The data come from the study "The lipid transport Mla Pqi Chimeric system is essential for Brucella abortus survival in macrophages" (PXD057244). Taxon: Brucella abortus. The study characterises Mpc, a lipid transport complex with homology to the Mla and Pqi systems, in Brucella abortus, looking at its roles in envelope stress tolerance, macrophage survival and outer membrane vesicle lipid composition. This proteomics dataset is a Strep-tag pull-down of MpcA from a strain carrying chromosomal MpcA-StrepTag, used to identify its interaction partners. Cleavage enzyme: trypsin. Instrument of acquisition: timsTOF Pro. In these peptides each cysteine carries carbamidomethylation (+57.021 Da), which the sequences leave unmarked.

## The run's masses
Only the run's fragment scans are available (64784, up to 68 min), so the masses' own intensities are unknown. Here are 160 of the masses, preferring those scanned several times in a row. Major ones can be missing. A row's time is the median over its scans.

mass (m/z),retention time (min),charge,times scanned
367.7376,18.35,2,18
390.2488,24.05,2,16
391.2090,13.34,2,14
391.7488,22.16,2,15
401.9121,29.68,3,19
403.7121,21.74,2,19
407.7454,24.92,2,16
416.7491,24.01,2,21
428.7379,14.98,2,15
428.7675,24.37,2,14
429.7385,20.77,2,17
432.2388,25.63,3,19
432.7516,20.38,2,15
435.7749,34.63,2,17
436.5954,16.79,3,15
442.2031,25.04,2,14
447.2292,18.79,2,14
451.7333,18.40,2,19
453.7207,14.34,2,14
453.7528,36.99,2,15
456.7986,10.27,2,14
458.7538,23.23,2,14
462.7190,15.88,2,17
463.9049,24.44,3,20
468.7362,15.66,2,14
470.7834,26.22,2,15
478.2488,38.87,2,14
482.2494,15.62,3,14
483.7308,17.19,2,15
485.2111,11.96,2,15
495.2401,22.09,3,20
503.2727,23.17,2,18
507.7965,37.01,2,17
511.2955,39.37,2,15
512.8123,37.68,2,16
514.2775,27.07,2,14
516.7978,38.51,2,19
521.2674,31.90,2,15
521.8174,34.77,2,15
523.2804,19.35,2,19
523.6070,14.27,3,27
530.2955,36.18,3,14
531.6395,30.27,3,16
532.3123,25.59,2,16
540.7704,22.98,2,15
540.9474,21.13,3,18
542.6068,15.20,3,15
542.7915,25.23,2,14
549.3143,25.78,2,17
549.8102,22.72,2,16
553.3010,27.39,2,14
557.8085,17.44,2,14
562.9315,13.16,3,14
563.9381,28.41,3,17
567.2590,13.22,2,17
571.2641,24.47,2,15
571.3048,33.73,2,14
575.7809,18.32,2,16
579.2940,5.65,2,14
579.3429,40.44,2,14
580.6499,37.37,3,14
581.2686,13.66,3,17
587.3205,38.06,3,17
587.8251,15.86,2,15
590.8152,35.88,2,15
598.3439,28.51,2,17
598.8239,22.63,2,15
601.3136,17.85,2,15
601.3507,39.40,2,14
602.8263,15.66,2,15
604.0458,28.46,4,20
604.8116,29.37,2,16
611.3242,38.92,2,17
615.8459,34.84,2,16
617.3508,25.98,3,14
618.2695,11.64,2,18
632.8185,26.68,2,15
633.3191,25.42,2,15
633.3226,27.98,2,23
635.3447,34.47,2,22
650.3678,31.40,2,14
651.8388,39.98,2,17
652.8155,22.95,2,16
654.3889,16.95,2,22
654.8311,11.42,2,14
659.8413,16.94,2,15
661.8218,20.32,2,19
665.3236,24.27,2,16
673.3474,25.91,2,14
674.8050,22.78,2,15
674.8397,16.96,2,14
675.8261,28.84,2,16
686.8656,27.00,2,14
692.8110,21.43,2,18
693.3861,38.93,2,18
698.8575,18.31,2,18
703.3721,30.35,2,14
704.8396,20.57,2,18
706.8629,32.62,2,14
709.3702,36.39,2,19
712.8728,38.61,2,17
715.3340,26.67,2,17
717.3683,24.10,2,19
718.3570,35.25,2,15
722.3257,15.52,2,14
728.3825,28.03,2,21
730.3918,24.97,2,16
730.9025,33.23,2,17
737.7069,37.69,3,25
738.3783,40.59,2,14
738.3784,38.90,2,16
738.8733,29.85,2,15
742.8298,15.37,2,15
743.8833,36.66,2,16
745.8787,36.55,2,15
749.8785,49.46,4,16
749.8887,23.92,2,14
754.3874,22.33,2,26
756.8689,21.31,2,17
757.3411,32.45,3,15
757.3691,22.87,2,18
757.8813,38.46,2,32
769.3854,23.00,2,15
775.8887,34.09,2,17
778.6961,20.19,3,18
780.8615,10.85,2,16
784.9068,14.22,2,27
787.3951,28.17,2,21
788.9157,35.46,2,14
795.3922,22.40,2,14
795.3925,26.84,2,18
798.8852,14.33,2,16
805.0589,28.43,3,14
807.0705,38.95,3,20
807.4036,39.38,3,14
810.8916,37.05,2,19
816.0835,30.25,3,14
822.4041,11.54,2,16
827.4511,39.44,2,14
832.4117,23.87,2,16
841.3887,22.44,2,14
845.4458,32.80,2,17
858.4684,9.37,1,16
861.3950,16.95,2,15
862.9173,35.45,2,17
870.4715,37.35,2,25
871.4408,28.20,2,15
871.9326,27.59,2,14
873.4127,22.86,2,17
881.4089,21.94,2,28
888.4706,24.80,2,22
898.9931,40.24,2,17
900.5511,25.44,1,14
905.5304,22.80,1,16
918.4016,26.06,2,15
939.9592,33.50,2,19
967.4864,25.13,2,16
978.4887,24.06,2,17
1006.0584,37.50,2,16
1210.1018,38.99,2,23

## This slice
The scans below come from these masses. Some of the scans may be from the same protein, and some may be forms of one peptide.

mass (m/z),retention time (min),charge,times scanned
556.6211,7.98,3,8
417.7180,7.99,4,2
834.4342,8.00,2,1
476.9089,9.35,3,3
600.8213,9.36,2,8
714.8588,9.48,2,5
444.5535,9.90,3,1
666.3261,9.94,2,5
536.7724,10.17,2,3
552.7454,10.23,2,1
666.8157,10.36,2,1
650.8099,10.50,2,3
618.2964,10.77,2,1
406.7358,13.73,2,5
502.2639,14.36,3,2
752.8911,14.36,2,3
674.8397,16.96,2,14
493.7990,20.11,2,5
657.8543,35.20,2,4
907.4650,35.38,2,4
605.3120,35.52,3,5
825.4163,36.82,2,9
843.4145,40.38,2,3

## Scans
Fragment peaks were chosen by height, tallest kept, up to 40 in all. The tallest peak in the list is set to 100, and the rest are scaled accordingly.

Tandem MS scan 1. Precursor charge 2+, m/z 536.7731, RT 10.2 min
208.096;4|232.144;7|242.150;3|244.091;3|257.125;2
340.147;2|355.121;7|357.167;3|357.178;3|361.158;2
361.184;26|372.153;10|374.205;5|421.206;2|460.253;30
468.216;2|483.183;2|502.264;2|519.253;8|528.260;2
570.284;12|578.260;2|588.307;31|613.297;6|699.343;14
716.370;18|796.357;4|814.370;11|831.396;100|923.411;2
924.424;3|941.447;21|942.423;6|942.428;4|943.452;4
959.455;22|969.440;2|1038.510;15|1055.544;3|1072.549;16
Proposed peptide: LQDQQVEGR [0.99]
Peaks accounted for: 232.144 is y2 | 242.150 is b2 | 257.125 is int. QQ | 340.147 is b3-NH3 | 357.178 is b3 | 361.184 is y3 | 372.153 is int. QDQ | 460.253 is y4 | 468.216 is b4-NH3 | 528.260 is prec-NH3++ | 588.307 is y5 | 613.297 is b5 | 699.343 is y6-NH3 | 716.370 is y6 | 814.370 is y7-NH3 | 831.396 is y7 | 941.447 is y8-H2O | 942.428 is y8-NH3 | 959.455 is y8

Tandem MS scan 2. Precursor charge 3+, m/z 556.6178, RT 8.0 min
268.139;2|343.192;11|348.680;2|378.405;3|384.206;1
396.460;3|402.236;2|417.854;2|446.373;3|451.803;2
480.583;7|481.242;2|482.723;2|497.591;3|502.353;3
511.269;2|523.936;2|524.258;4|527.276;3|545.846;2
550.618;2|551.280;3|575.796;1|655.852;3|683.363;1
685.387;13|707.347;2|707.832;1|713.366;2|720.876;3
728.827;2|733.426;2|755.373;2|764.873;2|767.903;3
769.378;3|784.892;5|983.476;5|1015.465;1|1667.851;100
Proposed peptide: VEEEKPRDERPQR [0.90]
Peaks accounted for: 343.192 is y5++ | 480.583 is y11+++ | 527.276 is y8++ | 550.618 is prec-H2O+++ | 655.852 is y10++ | 685.387 is y5 | 784.892 is y12++ | 983.476 is b8 | 1667.851 is prec

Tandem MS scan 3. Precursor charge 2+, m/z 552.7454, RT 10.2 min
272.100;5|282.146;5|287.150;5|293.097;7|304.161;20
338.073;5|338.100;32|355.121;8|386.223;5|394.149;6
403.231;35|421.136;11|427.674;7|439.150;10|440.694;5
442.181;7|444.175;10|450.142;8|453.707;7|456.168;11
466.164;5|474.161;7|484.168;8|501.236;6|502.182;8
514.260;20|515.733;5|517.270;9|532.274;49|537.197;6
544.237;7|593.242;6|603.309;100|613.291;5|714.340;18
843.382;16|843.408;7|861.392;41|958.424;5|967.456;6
Proposed peptide: ENEEAEVER [0.99]
Peaks accounted for: 304.161 is y2 | 355.121 is b3-H2O | 403.231 is y3 | 444.175 is int. NEEA | 484.168 is b4-H2O | 502.182 is b4 | 514.260 is y4-H2O | 532.274 is y4 | 544.237 is prec-NH3++ | 603.309 is y5 | 714.340 is y6-H2O | 843.382 is y7-H2O | 861.392 is y7 | 958.424 is y8-NH3

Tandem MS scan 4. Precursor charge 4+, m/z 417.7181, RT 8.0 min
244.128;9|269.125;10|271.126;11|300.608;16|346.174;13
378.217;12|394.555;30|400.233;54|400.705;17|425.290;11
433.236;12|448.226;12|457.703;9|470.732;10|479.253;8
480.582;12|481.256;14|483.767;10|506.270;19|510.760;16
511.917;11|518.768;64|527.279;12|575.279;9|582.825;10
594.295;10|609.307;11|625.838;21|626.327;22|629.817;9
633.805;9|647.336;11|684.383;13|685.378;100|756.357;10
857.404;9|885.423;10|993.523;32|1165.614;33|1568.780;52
The same neutral mass as scan 2, at another charge and at about the same time. Shared peaks include scan 2's y5, y8++ and y11+++.
Proposed peptide: VEEEKPRDERPQR [0.99]
Peaks accounted for: 394.555 is y9+++ | 400.233 is y3 | 400.705 is y6++ | 480.582 is y11+++ | 518.768 is y8-NH3++ | 527.279 is y8++ | 582.825 is y9-NH3++ | 647.336 is y10-NH3++ | 685.378 is y5 | 1568.780 is y12

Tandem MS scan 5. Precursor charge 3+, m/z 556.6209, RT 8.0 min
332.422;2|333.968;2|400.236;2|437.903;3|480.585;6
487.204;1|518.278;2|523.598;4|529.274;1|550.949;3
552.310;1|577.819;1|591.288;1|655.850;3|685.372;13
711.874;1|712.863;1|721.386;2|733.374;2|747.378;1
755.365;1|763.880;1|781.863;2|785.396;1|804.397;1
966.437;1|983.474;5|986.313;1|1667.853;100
The same neutral mass as scan 4, at another charge and at about the same time. Shared peaks include that scan's y3, y5 and y11+++.
Proposed peptide: VEEEKPRDERPQR [0.90]
Peaks accounted for: 400.236 is y3 | 480.585 is y11+++ | 487.204 is b4 | 518.278 is y8-H2O++ | 523.598 is y12+++ | 550.949 is prec-NH3+++ | 655.850 is y10++ | 685.372 is y5 | 747.378 is b12++ | 966.437 is b8-NH3 | 983.474 is b8 | 1667.853 is prec

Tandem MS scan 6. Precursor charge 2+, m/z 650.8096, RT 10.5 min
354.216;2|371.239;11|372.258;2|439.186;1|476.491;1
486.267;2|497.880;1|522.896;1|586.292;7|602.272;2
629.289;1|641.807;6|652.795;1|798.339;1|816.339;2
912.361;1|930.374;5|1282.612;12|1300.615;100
Proposed peptide: EPTDRTDDPVR [0.90]
Peaks accounted for: 354.216 is y3-NH3 | 371.239 is y3 | 486.267 is y4 | 586.292 is y10++ | 641.807 is prec-H2O++ | 798.339 is b7-NH3 | 912.361 is b8-H2O | 930.374 is b8 | 1300.615 is prec

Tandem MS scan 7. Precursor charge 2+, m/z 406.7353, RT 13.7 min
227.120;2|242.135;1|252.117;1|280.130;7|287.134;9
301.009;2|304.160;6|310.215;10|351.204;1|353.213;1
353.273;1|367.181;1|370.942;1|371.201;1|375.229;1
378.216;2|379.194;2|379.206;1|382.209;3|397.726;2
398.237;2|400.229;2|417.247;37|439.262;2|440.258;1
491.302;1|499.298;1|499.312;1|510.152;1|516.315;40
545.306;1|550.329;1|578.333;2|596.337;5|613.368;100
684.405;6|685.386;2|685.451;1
Proposed peptide: QAPVIER [0.99]
Peaks accounted for: 280.130 is b3-NH3 | 287.134 is y2-NH3 | 304.160 is y2 | 310.215 is int. PVI | 378.216 is b4-H2O | 379.194 is b4-NH3 | 397.726 is prec-H2O++ | 417.247 is y3 | 491.302 is b5-H2O | 516.315 is y4 | 596.337 is y5-NH3 | 613.368 is y5 | 684.405 is y6

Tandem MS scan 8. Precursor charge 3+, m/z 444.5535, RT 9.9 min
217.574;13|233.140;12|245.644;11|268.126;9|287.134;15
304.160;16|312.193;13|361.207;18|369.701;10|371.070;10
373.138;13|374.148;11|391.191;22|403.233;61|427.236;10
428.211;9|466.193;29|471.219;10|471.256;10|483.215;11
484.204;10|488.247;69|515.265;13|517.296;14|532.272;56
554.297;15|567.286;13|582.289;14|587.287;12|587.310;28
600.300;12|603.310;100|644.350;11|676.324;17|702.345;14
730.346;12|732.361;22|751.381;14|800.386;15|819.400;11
Against scan 3, this peptide measures about 227.16 Da heavier. Shared peaks include scan 3's y2, y3, y4 and y5.
Proposed peptide: VKENEEAEVER [0.99]
Peaks accounted for: 287.134 is y2-NH3 | 304.160 is y2 | 373.138 is int. ENE | 403.233 is y3 | 471.256 is b4 | 532.272 is y4 | 582.289 is b5-H2O | 600.300 is b5 | 603.310 is y5 | 732.361 is y6 | 800.386 is b7

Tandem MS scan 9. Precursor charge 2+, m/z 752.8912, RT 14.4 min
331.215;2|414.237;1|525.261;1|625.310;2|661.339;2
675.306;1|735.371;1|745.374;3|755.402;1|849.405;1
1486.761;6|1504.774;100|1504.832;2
Proposed peptide: LAATGELSSSQERR [0.90]
Peaks accounted for: 331.215 is y2 | 414.237 is b5 | 525.261 is b6-H2O | 625.310 is y11++ | 849.405 is y7 | 1504.774 is prec

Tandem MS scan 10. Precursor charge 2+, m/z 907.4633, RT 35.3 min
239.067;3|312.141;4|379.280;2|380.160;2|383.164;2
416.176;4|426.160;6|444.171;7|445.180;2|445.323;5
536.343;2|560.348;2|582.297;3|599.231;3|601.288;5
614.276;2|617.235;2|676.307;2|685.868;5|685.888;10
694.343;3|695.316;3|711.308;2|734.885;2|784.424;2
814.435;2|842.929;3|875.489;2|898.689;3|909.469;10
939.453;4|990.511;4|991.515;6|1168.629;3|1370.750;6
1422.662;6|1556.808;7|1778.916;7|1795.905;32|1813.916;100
Proposed peptide: EGAADGPLLDLSDDAVKK [0.90]
Peaks accounted for: 416.176 is a5 | 426.160 is b5-H2O | 444.171 is b5 | 560.348 is y5 | 685.888 is y13++ | 734.885 is y14-NH3++ | 814.435 is y16++ | 842.929 is y17++ | 875.489 is y8 | 939.453 is b10 | 990.511 is y9 | 1370.750 is y13 | 1422.662 is b15-H2O | 1556.808 is y15 | 1813.916 is prec

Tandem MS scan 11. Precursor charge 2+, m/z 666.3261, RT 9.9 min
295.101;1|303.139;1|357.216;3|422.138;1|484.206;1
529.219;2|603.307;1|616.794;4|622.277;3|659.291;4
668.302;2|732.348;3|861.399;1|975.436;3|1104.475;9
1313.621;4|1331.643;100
Proposed peptide: VKENEEAEVER [0.99]
Peaks accounted for: 357.216 is b3 | 603.307 is y5 | 616.794 is y10++ | 732.348 is y6 | 861.399 is y7 | 975.436 is y8 | 1104.475 is y9 | 1331.643 is prec

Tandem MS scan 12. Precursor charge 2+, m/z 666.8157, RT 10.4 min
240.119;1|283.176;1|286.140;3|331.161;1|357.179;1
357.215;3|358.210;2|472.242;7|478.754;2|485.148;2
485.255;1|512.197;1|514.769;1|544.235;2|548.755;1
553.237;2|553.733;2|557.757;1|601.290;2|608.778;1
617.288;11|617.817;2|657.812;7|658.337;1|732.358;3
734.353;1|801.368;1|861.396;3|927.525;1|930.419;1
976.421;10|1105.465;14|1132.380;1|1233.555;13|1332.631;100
Compared with scan 8, the neutral mass is about 0.98 Da heavier. Shared peaks include scan 8's y6. Moved by the same mass: that scan's b4 to 472.242, b5 to 601.290, b7 to 801.368.
Proposed peptide: VKEN(deam)EEAEVER [0.99]
Peaks accounted for: 357.215 is b3 | 472.242 is b4 | 544.235 is y9-H2O++ | 553.237 is y9++ | 601.290 is b5 | 608.778 is y10-NH3++ | 617.288 is y10++ | 657.812 is prec-H2O++ | 732.358 is y6 | 801.368 is b7 | 861.396 is y7 | 930.419 is b8 | 976.421 is y8 | 1105.465 is y9 | 1233.555 is y10 | 1332.631 is prec

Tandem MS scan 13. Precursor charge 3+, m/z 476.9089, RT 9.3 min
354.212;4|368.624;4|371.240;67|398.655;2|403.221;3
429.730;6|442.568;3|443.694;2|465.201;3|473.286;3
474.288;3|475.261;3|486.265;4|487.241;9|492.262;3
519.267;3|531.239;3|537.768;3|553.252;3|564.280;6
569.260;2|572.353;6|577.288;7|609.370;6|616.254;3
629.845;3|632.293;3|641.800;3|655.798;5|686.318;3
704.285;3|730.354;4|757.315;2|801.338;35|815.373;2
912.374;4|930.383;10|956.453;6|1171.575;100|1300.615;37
Proposed peptide: KEPTDRTDDPVR [0.99]
Peaks accounted for: 354.212 is y3-NH3 | 371.240 is y3 | 429.730 is y7++ | 486.265 is y4 | 487.241 is y8++ | 537.768 is y9++ | 553.252 is b5-H2O | 569.260 is b10-H2O++ | 577.288 is y10-H2O++ | 641.800 is y11-H2O++ | 686.318 is int. PTDRTD | 956.453 is y8-NH3 | 1171.575 is y10 | 1300.615 is y11

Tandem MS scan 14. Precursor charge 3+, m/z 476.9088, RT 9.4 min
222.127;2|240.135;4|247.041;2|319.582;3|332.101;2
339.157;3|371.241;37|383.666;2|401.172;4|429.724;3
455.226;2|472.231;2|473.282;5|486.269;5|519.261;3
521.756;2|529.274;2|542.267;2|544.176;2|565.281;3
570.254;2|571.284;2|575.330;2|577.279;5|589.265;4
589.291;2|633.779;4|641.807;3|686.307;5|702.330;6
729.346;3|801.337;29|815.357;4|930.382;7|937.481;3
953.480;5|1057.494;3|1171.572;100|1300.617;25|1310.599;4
Same precursor as scan 13 and at about the same time. Recurring here: that scan's y3, y4, y7++, y10 and y11.
Proposed peptide: KEPTDRTDDPVR [0.99]
Peaks accounted for: 240.135 is b2-H2O | 371.241 is y3 | 429.724 is y7++ | 472.231 is b8++ | 486.269 is y4 | 571.284 is int. PTDRT | 577.279 is y10-H2O++ | 641.807 is y11-H2O++ | 686.307 is int. PTDRTD | 1057.494 is y9-NH3 | 1171.572 is y10 | 1300.617 is y11

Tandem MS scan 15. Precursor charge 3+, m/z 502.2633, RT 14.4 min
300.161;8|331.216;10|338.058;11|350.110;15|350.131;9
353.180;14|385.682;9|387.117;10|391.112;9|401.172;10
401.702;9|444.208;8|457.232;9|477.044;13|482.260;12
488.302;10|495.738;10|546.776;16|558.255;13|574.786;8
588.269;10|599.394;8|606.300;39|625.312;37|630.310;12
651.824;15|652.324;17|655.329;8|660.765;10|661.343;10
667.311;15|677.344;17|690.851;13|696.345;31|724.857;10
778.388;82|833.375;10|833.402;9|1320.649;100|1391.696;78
Proposed peptide: LAATGELSSSQERR [0.90]
Peaks accounted for: 331.216 is y2 | 574.786 is y10++ | 625.312 is y11++ | 651.824 is y12-H2O++ | 652.324 is y12-NH3++ | 696.345 is y13++ | 1320.649 is y12 | 1391.696 is y13

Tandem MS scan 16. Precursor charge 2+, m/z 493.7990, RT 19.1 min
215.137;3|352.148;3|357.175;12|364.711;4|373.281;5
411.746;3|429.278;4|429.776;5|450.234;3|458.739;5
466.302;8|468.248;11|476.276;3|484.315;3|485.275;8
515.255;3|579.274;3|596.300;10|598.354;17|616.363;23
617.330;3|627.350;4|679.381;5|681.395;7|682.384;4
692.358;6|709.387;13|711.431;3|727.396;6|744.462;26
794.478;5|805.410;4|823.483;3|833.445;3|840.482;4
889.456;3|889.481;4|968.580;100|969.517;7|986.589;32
Proposed peptide: ELKDQLIK [0.99]
Peaks accounted for: 215.137 is a2 | 357.175 is int. DQL | 373.281 is y3 | 411.746 is b7-H2O++ | 429.278 is y7++ | 468.248 is b4-H2O | 484.315 is y4-NH3 | 485.275 is int. LKDQ | 596.300 is b5-H2O | 598.354 is y5-H2O | 616.363 is y5 | 709.387 is b6-H2O | 727.396 is b6 | 744.462 is y6 | 840.482 is b7 | 986.589 is prec

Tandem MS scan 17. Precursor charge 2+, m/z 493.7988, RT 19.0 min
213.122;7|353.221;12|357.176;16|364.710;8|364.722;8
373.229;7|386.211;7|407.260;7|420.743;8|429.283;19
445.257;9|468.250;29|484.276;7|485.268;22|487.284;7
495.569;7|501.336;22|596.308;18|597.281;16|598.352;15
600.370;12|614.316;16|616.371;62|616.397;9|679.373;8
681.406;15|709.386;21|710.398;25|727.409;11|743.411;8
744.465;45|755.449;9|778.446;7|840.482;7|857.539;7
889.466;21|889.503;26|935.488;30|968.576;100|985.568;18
Same precursor as scan 16 and at about the same time. Shared peaks include scan 16's b6, b7, y5, y6 and y7++.
Proposed peptide: ELKDQLIK [0.99]
Peaks accounted for: 353.221 is b3-H2O | 357.176 is int. DQL | 420.743 is b7++ | 429.283 is y7++ | 468.250 is b4-H2O | 501.336 is y4 | 596.308 is b5-H2O | 597.281 is b5-NH3 | 598.352 is y5-H2O | 614.316 is b5 | 616.371 is y5 | 709.386 is b6-H2O | 727.409 is b6 | 744.465 is y6 | 840.482 is b7 | 857.539 is y7

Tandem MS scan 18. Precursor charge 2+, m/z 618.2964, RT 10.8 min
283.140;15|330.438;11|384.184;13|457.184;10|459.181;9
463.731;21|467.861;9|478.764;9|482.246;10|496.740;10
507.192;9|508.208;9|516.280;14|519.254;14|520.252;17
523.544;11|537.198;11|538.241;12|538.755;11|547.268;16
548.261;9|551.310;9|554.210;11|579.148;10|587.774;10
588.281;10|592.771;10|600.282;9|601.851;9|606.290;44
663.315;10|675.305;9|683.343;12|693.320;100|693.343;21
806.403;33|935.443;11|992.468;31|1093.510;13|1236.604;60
Proposed peptide: AATGELSSSQER [0.99]
Peaks accounted for: 283.140 is b4-H2O | 496.740 is y9++ | 519.254 is y4 | 538.755 is y10-NH3++ | 547.268 is y10++ | 588.281 is y5-H2O | 606.290 is y5 | 675.305 is y6-H2O | 693.320 is y6 | 806.403 is y7 | 935.443 is y8 | 992.468 is y9 | 1093.510 is y10

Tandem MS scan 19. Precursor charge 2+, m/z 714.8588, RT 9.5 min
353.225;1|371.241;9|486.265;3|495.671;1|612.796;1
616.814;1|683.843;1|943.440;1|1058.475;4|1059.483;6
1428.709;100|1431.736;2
Against scan 6, the neutral mass is about 128.10 Da heavier. The peaks in common include scan 6's y3 and y4. Shifted by that mass: that scan's b8 to 1058.475 (b9 here).
Proposed peptide: KEPTDRTDDPVR [0.60]
Peaks accounted for: 371.241 is y3 | 486.265 is y4 | 943.440 is b8 | 1058.475 is b9 | 1428.709 is prec

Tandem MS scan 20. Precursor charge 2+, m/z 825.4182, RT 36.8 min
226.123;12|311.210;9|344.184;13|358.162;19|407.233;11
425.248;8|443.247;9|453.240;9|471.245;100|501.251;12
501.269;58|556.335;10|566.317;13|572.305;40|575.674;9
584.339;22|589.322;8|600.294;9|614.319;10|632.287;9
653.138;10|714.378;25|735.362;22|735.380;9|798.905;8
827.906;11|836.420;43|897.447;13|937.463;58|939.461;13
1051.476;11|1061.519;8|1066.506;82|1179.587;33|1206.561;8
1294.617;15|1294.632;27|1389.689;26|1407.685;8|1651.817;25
Proposed peptide: EIIDLETTYAGPEAK [0.99]
Peaks accounted for: 344.184 is int. LET | 358.162 is int. DLE | 443.247 is a4 | 453.240 is b4-H2O | 471.245 is b4 | 501.269 is y5 | 556.335 is a5 | 566.317 is b5-H2O | 572.305 is y6 | 584.339 is b5 | 735.362 is y7 | 836.420 is y8 | 897.447 is b8-H2O | 937.463 is y9 | 1066.506 is y10 | 1179.587 is y11 | 1294.617 is y12 | 1389.689 is y13-H2O | 1407.685 is y13

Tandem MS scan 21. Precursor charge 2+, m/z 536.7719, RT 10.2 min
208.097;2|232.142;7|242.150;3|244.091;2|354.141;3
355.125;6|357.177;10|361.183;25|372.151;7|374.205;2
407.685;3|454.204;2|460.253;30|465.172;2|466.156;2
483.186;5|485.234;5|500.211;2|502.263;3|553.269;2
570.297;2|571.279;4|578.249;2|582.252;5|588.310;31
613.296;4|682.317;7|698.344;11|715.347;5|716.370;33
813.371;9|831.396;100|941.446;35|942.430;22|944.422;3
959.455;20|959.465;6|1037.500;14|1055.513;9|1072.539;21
The same precursor as scan 1 and at about the same time. Recurring here: that scan's b5, y2, y3, y4, y5, y6, y7 and y8.
Proposed peptide: LQDQQVEGR [0.99]
Peaks accounted for: 232.142 is y2 | 242.150 is b2 | 244.091 is int. QD | 357.177 is b3 | 361.183 is y3 | 372.151 is int. QDQ | 407.685 is y7-NH3++ | 460.253 is y4 | 485.234 is b4 | 500.211 is int. QDQQ | 570.297 is y5-H2O | 571.279 is y5-NH3 | 588.310 is y5 | 613.296 is b5 | 716.370 is y6 | 831.396 is y7 | 941.446 is y8-H2O | 942.430 is y8-NH3 | 959.455 is y8 | 1072.539 is prec

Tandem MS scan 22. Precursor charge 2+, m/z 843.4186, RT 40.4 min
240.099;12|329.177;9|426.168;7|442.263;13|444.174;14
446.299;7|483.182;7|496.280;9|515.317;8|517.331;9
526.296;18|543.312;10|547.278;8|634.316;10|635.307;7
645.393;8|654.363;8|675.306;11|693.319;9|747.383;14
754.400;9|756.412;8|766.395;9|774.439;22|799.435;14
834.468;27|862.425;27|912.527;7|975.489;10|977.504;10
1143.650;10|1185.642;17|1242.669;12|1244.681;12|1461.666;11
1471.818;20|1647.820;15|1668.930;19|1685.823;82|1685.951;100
Compared with scan 10, this peptide measures about 128.09 Da lighter. Recurring here: that scan's b5. Moved by the same mass: that scan's y8 to 747.383 (y7 here), y9 to 862.425 (y8 here), y13 to 1242.669 (y12 here).
Proposed peptide: EGAADGPLLDLSDDAVK [0.90]
Peaks accounted for: 240.099 is b3-H2O | 426.168 is b5-H2O | 444.174 is b5 | 483.182 is b6-H2O | 547.278 is y5 | 634.316 is y6 | 693.319 is b8-H2O | 747.383 is y7 | 862.425 is y8 | 975.489 is y9 | 1185.642 is y11 | 1242.669 is y12

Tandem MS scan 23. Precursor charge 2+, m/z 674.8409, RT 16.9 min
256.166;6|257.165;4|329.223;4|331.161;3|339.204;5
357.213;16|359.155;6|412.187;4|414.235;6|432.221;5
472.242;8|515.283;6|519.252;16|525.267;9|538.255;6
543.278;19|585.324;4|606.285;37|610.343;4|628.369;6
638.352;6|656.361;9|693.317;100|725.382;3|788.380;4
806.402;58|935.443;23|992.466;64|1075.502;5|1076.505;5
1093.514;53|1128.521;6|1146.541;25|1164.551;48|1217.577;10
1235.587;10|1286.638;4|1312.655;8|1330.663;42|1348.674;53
Against scan 18, this peptide measures about 113.09 Da heavier. Recurring here: that scan's y4, y5, y6, y7, y8, y9 and y10.
Proposed peptide: LAATGELSSSQER [0.99]
Peaks accounted for: 256.166 is b3 | 339.204 is b4-H2O | 357.213 is b4 | 359.155 is int. ATGE | 414.235 is b5 | 432.221 is y3 | 515.283 is a6 | 519.252 is y4 | 525.267 is b6-H2O | 538.255 is y10-H2O++ | 543.278 is b6 | 606.285 is y5 | 628.369 is a7 | 638.352 is b7-H2O | 656.361 is b7 | 693.317 is y6 | 725.382 is b8-H2O | 806.402 is y7 | 935.443 is y8 | 992.466 is y9 | 1075.502 is y10-H2O | 1076.505 is y10-H2O M+1 | 1093.514 is y10 | 1146.541 is y11-H2O | 1164.551 is y11 | 1217.577 is y12-H2O | 1235.587 is y12 | 1348.674 is prec

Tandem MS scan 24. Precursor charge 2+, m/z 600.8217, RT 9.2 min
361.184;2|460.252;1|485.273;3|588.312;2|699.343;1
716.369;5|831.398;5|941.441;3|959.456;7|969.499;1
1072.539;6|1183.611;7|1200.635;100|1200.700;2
Compared with scan 1, the neutral mass is about 128.10 Da heavier. Recurring here: scan 1's y3, y4, y5, y6, y7 and y8. Shifted by that mass: that scan's b3 to 485.273 (b4 here).
Proposed peptide: KLQDQQVEGR [0.99]
Peaks accounted for: 361.184 is y3 | 460.252 is y4 | 485.273 is b4 | 588.312 is y5 | 699.343 is y6-NH3 | 716.369 is y6 | 831.398 is y7 | 941.441 is y8-H2O | 959.456 is y8 | 969.499 is b8 | 1072.539 is y9 | 1200.635 is prec

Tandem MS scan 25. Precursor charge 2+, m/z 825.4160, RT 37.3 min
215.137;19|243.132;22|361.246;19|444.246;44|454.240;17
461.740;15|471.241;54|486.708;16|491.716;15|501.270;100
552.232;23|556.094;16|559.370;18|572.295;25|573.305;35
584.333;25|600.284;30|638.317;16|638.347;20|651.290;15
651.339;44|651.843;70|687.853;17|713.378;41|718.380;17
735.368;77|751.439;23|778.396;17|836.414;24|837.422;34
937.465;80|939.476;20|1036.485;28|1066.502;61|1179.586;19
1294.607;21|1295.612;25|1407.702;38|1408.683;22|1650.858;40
Same precursor as scan 20 and at about the same time. The peaks in common include scan 20's y6, y7, y8, y9, y10, y11, y12 and y13.
Proposed peptide: EIIDLETTYAGPEAK [0.99]
Peaks accounted for: 215.137 is a2 | 243.132 is b2 | 444.246 is y4 | 471.241 is b4 | 501.270 is y5 | 572.295 is y6 | 584.333 is b5 | 713.378 is b6 | 735.368 is y7 | 836.414 is y8 | 937.465 is y9 | 1066.502 is y10 | 1179.586 is y11 | 1294.607 is y12 | 1295.612 is y12 M+1 | 1407.702 is y13

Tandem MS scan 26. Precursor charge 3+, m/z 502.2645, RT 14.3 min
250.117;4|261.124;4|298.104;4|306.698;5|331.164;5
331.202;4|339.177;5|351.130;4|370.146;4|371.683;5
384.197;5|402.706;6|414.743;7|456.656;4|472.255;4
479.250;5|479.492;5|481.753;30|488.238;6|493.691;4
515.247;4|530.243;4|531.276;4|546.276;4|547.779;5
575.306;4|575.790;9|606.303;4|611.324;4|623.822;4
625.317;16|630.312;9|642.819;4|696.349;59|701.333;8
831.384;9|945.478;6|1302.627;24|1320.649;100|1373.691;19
The same precursor as scan 15 and at about the same time. Recurring here: scan 15's y11++, y12 and y13++.
Proposed peptide: LAATGELSSSQERR [0.90]
Peaks accounted for: 481.753 is y8++ | 546.276 is y9++ | 625.317 is y11++ | 696.349 is y13++ | 945.478 is y8-NH3 | 1302.627 is y12-H2O | 1320.649 is y12 | 1373.691 is y13-H2O

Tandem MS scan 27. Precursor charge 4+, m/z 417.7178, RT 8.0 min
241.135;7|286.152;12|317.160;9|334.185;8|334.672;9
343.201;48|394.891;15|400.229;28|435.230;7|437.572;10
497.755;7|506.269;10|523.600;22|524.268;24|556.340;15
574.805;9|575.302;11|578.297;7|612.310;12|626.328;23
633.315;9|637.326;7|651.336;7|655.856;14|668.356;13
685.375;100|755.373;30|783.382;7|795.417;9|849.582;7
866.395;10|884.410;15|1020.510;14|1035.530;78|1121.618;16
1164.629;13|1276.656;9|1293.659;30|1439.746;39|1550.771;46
The same neutral mass as scan 5, at another charge and at about the same time. The peaks in common include scan 5's y3, y5, y10++ and y12+++.
Proposed peptide: VEEEKPRDERPQR [0.99]
Peaks accounted for: 286.152 is y2-NH3 | 334.185 is y5-H2O++ | 334.672 is y5-NH3++ | 400.229 is y3 | 437.572 is y10+++ | 523.600 is y12+++ | 556.340 is y4 | 655.856 is y10++ | 668.356 is y5-NH3 | 685.375 is y5 | 783.382 is y6-NH3 | 1035.530 is y8-H2O | 1164.629 is y9-NH3 | 1293.659 is y10-NH3 | 1439.746 is y11 | 1550.771 is y12-H2O

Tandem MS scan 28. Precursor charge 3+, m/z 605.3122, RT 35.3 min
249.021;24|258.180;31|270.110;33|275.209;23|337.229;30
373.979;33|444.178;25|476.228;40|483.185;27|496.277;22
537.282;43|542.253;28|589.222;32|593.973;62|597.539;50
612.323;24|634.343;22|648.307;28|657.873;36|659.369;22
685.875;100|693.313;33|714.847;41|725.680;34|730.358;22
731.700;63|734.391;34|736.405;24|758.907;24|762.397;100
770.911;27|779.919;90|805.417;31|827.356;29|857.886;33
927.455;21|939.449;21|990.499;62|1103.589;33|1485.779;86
The same neutral mass as scan 10, at another charge and at about the same time. Shared peaks include scan 10's b5, b10, y9 and y13++.
Proposed peptide: EGAADGPLLDLSDDAVKK [0.90]
Peaks accounted for: 258.180 is y2-NH3 | 270.110 is int. DGP | 275.209 is y2 | 444.178 is b5 | 483.185 is b6-H2O | 685.875 is y13++ | 693.313 is b8-H2O | 734.391 is y14-H2O++ | 762.397 is y7 | 805.417 is y16-H2O++ | 939.449 is b10 | 990.499 is y9 | 1103.589 is y10 | 1485.779 is y14

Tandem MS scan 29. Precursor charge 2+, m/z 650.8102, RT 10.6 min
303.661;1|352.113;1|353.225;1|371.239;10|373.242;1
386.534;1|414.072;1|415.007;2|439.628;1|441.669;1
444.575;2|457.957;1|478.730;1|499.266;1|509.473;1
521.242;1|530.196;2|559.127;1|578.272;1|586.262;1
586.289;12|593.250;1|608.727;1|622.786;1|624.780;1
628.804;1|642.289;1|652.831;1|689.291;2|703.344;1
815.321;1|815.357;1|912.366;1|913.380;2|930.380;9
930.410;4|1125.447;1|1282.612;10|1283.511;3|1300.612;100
The same precursor as scan 6 and at about the same time. Recurring here: that scan's b8, y3 and y10++.
Proposed peptide: EPTDRTDDPVR [0.90]
Peaks accounted for: 371.239 is y3 | 478.730 is y8-NH3++ | 586.289 is y10++ | 642.289 is prec-NH3++ | 815.357 is b7 | 912.366 is b8-H2O | 930.380 is b8 | 1300.612 is prec

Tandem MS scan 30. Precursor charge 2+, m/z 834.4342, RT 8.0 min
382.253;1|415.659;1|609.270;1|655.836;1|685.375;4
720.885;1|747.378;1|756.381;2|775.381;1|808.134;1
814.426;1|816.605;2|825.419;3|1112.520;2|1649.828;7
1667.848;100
Proposed peptide: VEEEKPRDERPQR [0.90]
Peaks accounted for: 685.375 is y5 | 747.378 is b12++ | 825.419 is prec-H2O++ | 1112.520 is b9 | 1667.848 is prec

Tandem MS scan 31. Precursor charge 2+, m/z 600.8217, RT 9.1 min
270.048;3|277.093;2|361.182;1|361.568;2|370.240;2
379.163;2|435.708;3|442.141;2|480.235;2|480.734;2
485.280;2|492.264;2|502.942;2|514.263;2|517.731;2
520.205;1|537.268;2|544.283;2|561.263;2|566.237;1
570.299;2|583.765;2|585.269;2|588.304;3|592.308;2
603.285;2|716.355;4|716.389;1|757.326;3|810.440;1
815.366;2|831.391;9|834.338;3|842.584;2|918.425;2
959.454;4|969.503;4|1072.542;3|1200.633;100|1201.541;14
The same precursor as scan 24 and at about the same time. Recurring here: that scan's b4, b8, y3, y5, y6, y7, y8 and y9.
Proposed peptide: KLQDQQVEGR [0.99]
Peaks accounted for: 361.182 is y3 | 370.240 is b3 | 480.235 is y8++ | 480.734 is y8++ M+1 | 485.280 is b4 | 570.299 is y5-H2O | 588.304 is y5 | 592.308 is prec-NH3++ | 716.355 is y6 | 831.391 is y7 | 959.454 is y8 | 969.503 is b8 | 1072.542 is y9 | 1200.633 is prec

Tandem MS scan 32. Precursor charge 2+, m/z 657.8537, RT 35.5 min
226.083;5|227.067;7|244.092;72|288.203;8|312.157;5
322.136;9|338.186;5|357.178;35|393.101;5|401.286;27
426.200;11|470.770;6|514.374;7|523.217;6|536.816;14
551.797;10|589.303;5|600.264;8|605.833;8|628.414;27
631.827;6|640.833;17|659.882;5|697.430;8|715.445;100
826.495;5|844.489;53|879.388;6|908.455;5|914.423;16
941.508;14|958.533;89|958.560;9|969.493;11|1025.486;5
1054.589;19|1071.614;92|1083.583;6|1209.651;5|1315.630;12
Proposed peptide: DQLNESNILLR [0.99]
Peaks accounted for: 226.083 is b2-H2O | 227.067 is b2-NH3 | 244.092 is b2 | 288.203 is y2 | 357.178 is b3 | 401.286 is y3 | 470.770 is y8-H2O++ | 514.374 is y4 | 600.264 is b5 | 628.414 is y5 | 697.430 is y6-H2O | 715.445 is y6 | 844.489 is y7 | 914.423 is b8 | 941.508 is y8-NH3 | 958.533 is y8 | 1054.589 is y9-NH3 | 1071.614 is y9

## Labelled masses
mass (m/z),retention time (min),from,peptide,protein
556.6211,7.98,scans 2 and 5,VEEEKPRDERPQR,rpoD
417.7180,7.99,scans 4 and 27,VEEEKPRDERPQR,rpoD
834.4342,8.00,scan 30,VEEEKPRDERPQR,rpoD
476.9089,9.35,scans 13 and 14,KEPTDRTDDPVR,rpoD
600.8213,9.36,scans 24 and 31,KLQDQQVEGR,rpoD
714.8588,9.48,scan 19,KEPTDRTDDPVR (uncertain),"rpoD, if the peptide is right"
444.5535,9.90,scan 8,VKENEEAEVER,rpoD
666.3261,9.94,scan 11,VKENEEAEVER,rpoD
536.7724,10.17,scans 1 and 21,LQDQQVEGR,rpoD
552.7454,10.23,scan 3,ENEEAEVER,rpoD
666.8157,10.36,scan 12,VKEN(deam)EEAEVER,rpoD
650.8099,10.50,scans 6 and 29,EPTDRTDDPVR,rpoD
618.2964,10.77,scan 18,AATGELSSSQER,rpoD
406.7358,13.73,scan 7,QAPVIER,rpoD
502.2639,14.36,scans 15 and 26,LAATGELSSSQERR,rpoD
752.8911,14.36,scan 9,LAATGELSSSQERR,rpoD
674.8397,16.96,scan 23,LAATGELSSSQER,rpoD
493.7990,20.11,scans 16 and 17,ELKDQLIK,rpoD
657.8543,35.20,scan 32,DQLNESNILLR,rpoD
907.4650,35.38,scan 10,EGAADGPLLDLSDDAVKK,rpoD
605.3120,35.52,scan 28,EGAADGPLLDLSDDAVKK,rpoD
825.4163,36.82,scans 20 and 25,EIIDLETTYAGPEAK,rpoD
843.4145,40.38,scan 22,EGAADGPLLDLSDDAVK,rpoD

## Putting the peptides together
- Scans 1, 2, 3, 4, 5, 6, 7, 8, 9, 10, 11, 12, 13, 14, 15, 16, 17, 18, 20, 21, 22, 23, 24, 25, 26, 27, 28, 29, 30, 31 and 32: 16 peptides of RNA polymerase sigma factor RpoD (rpoD, Q57C32). These scans cover residues 5-33, 116-127, 177-222, 280-303 and 306-313 of its 672 residues. Scan 19 may belong here too.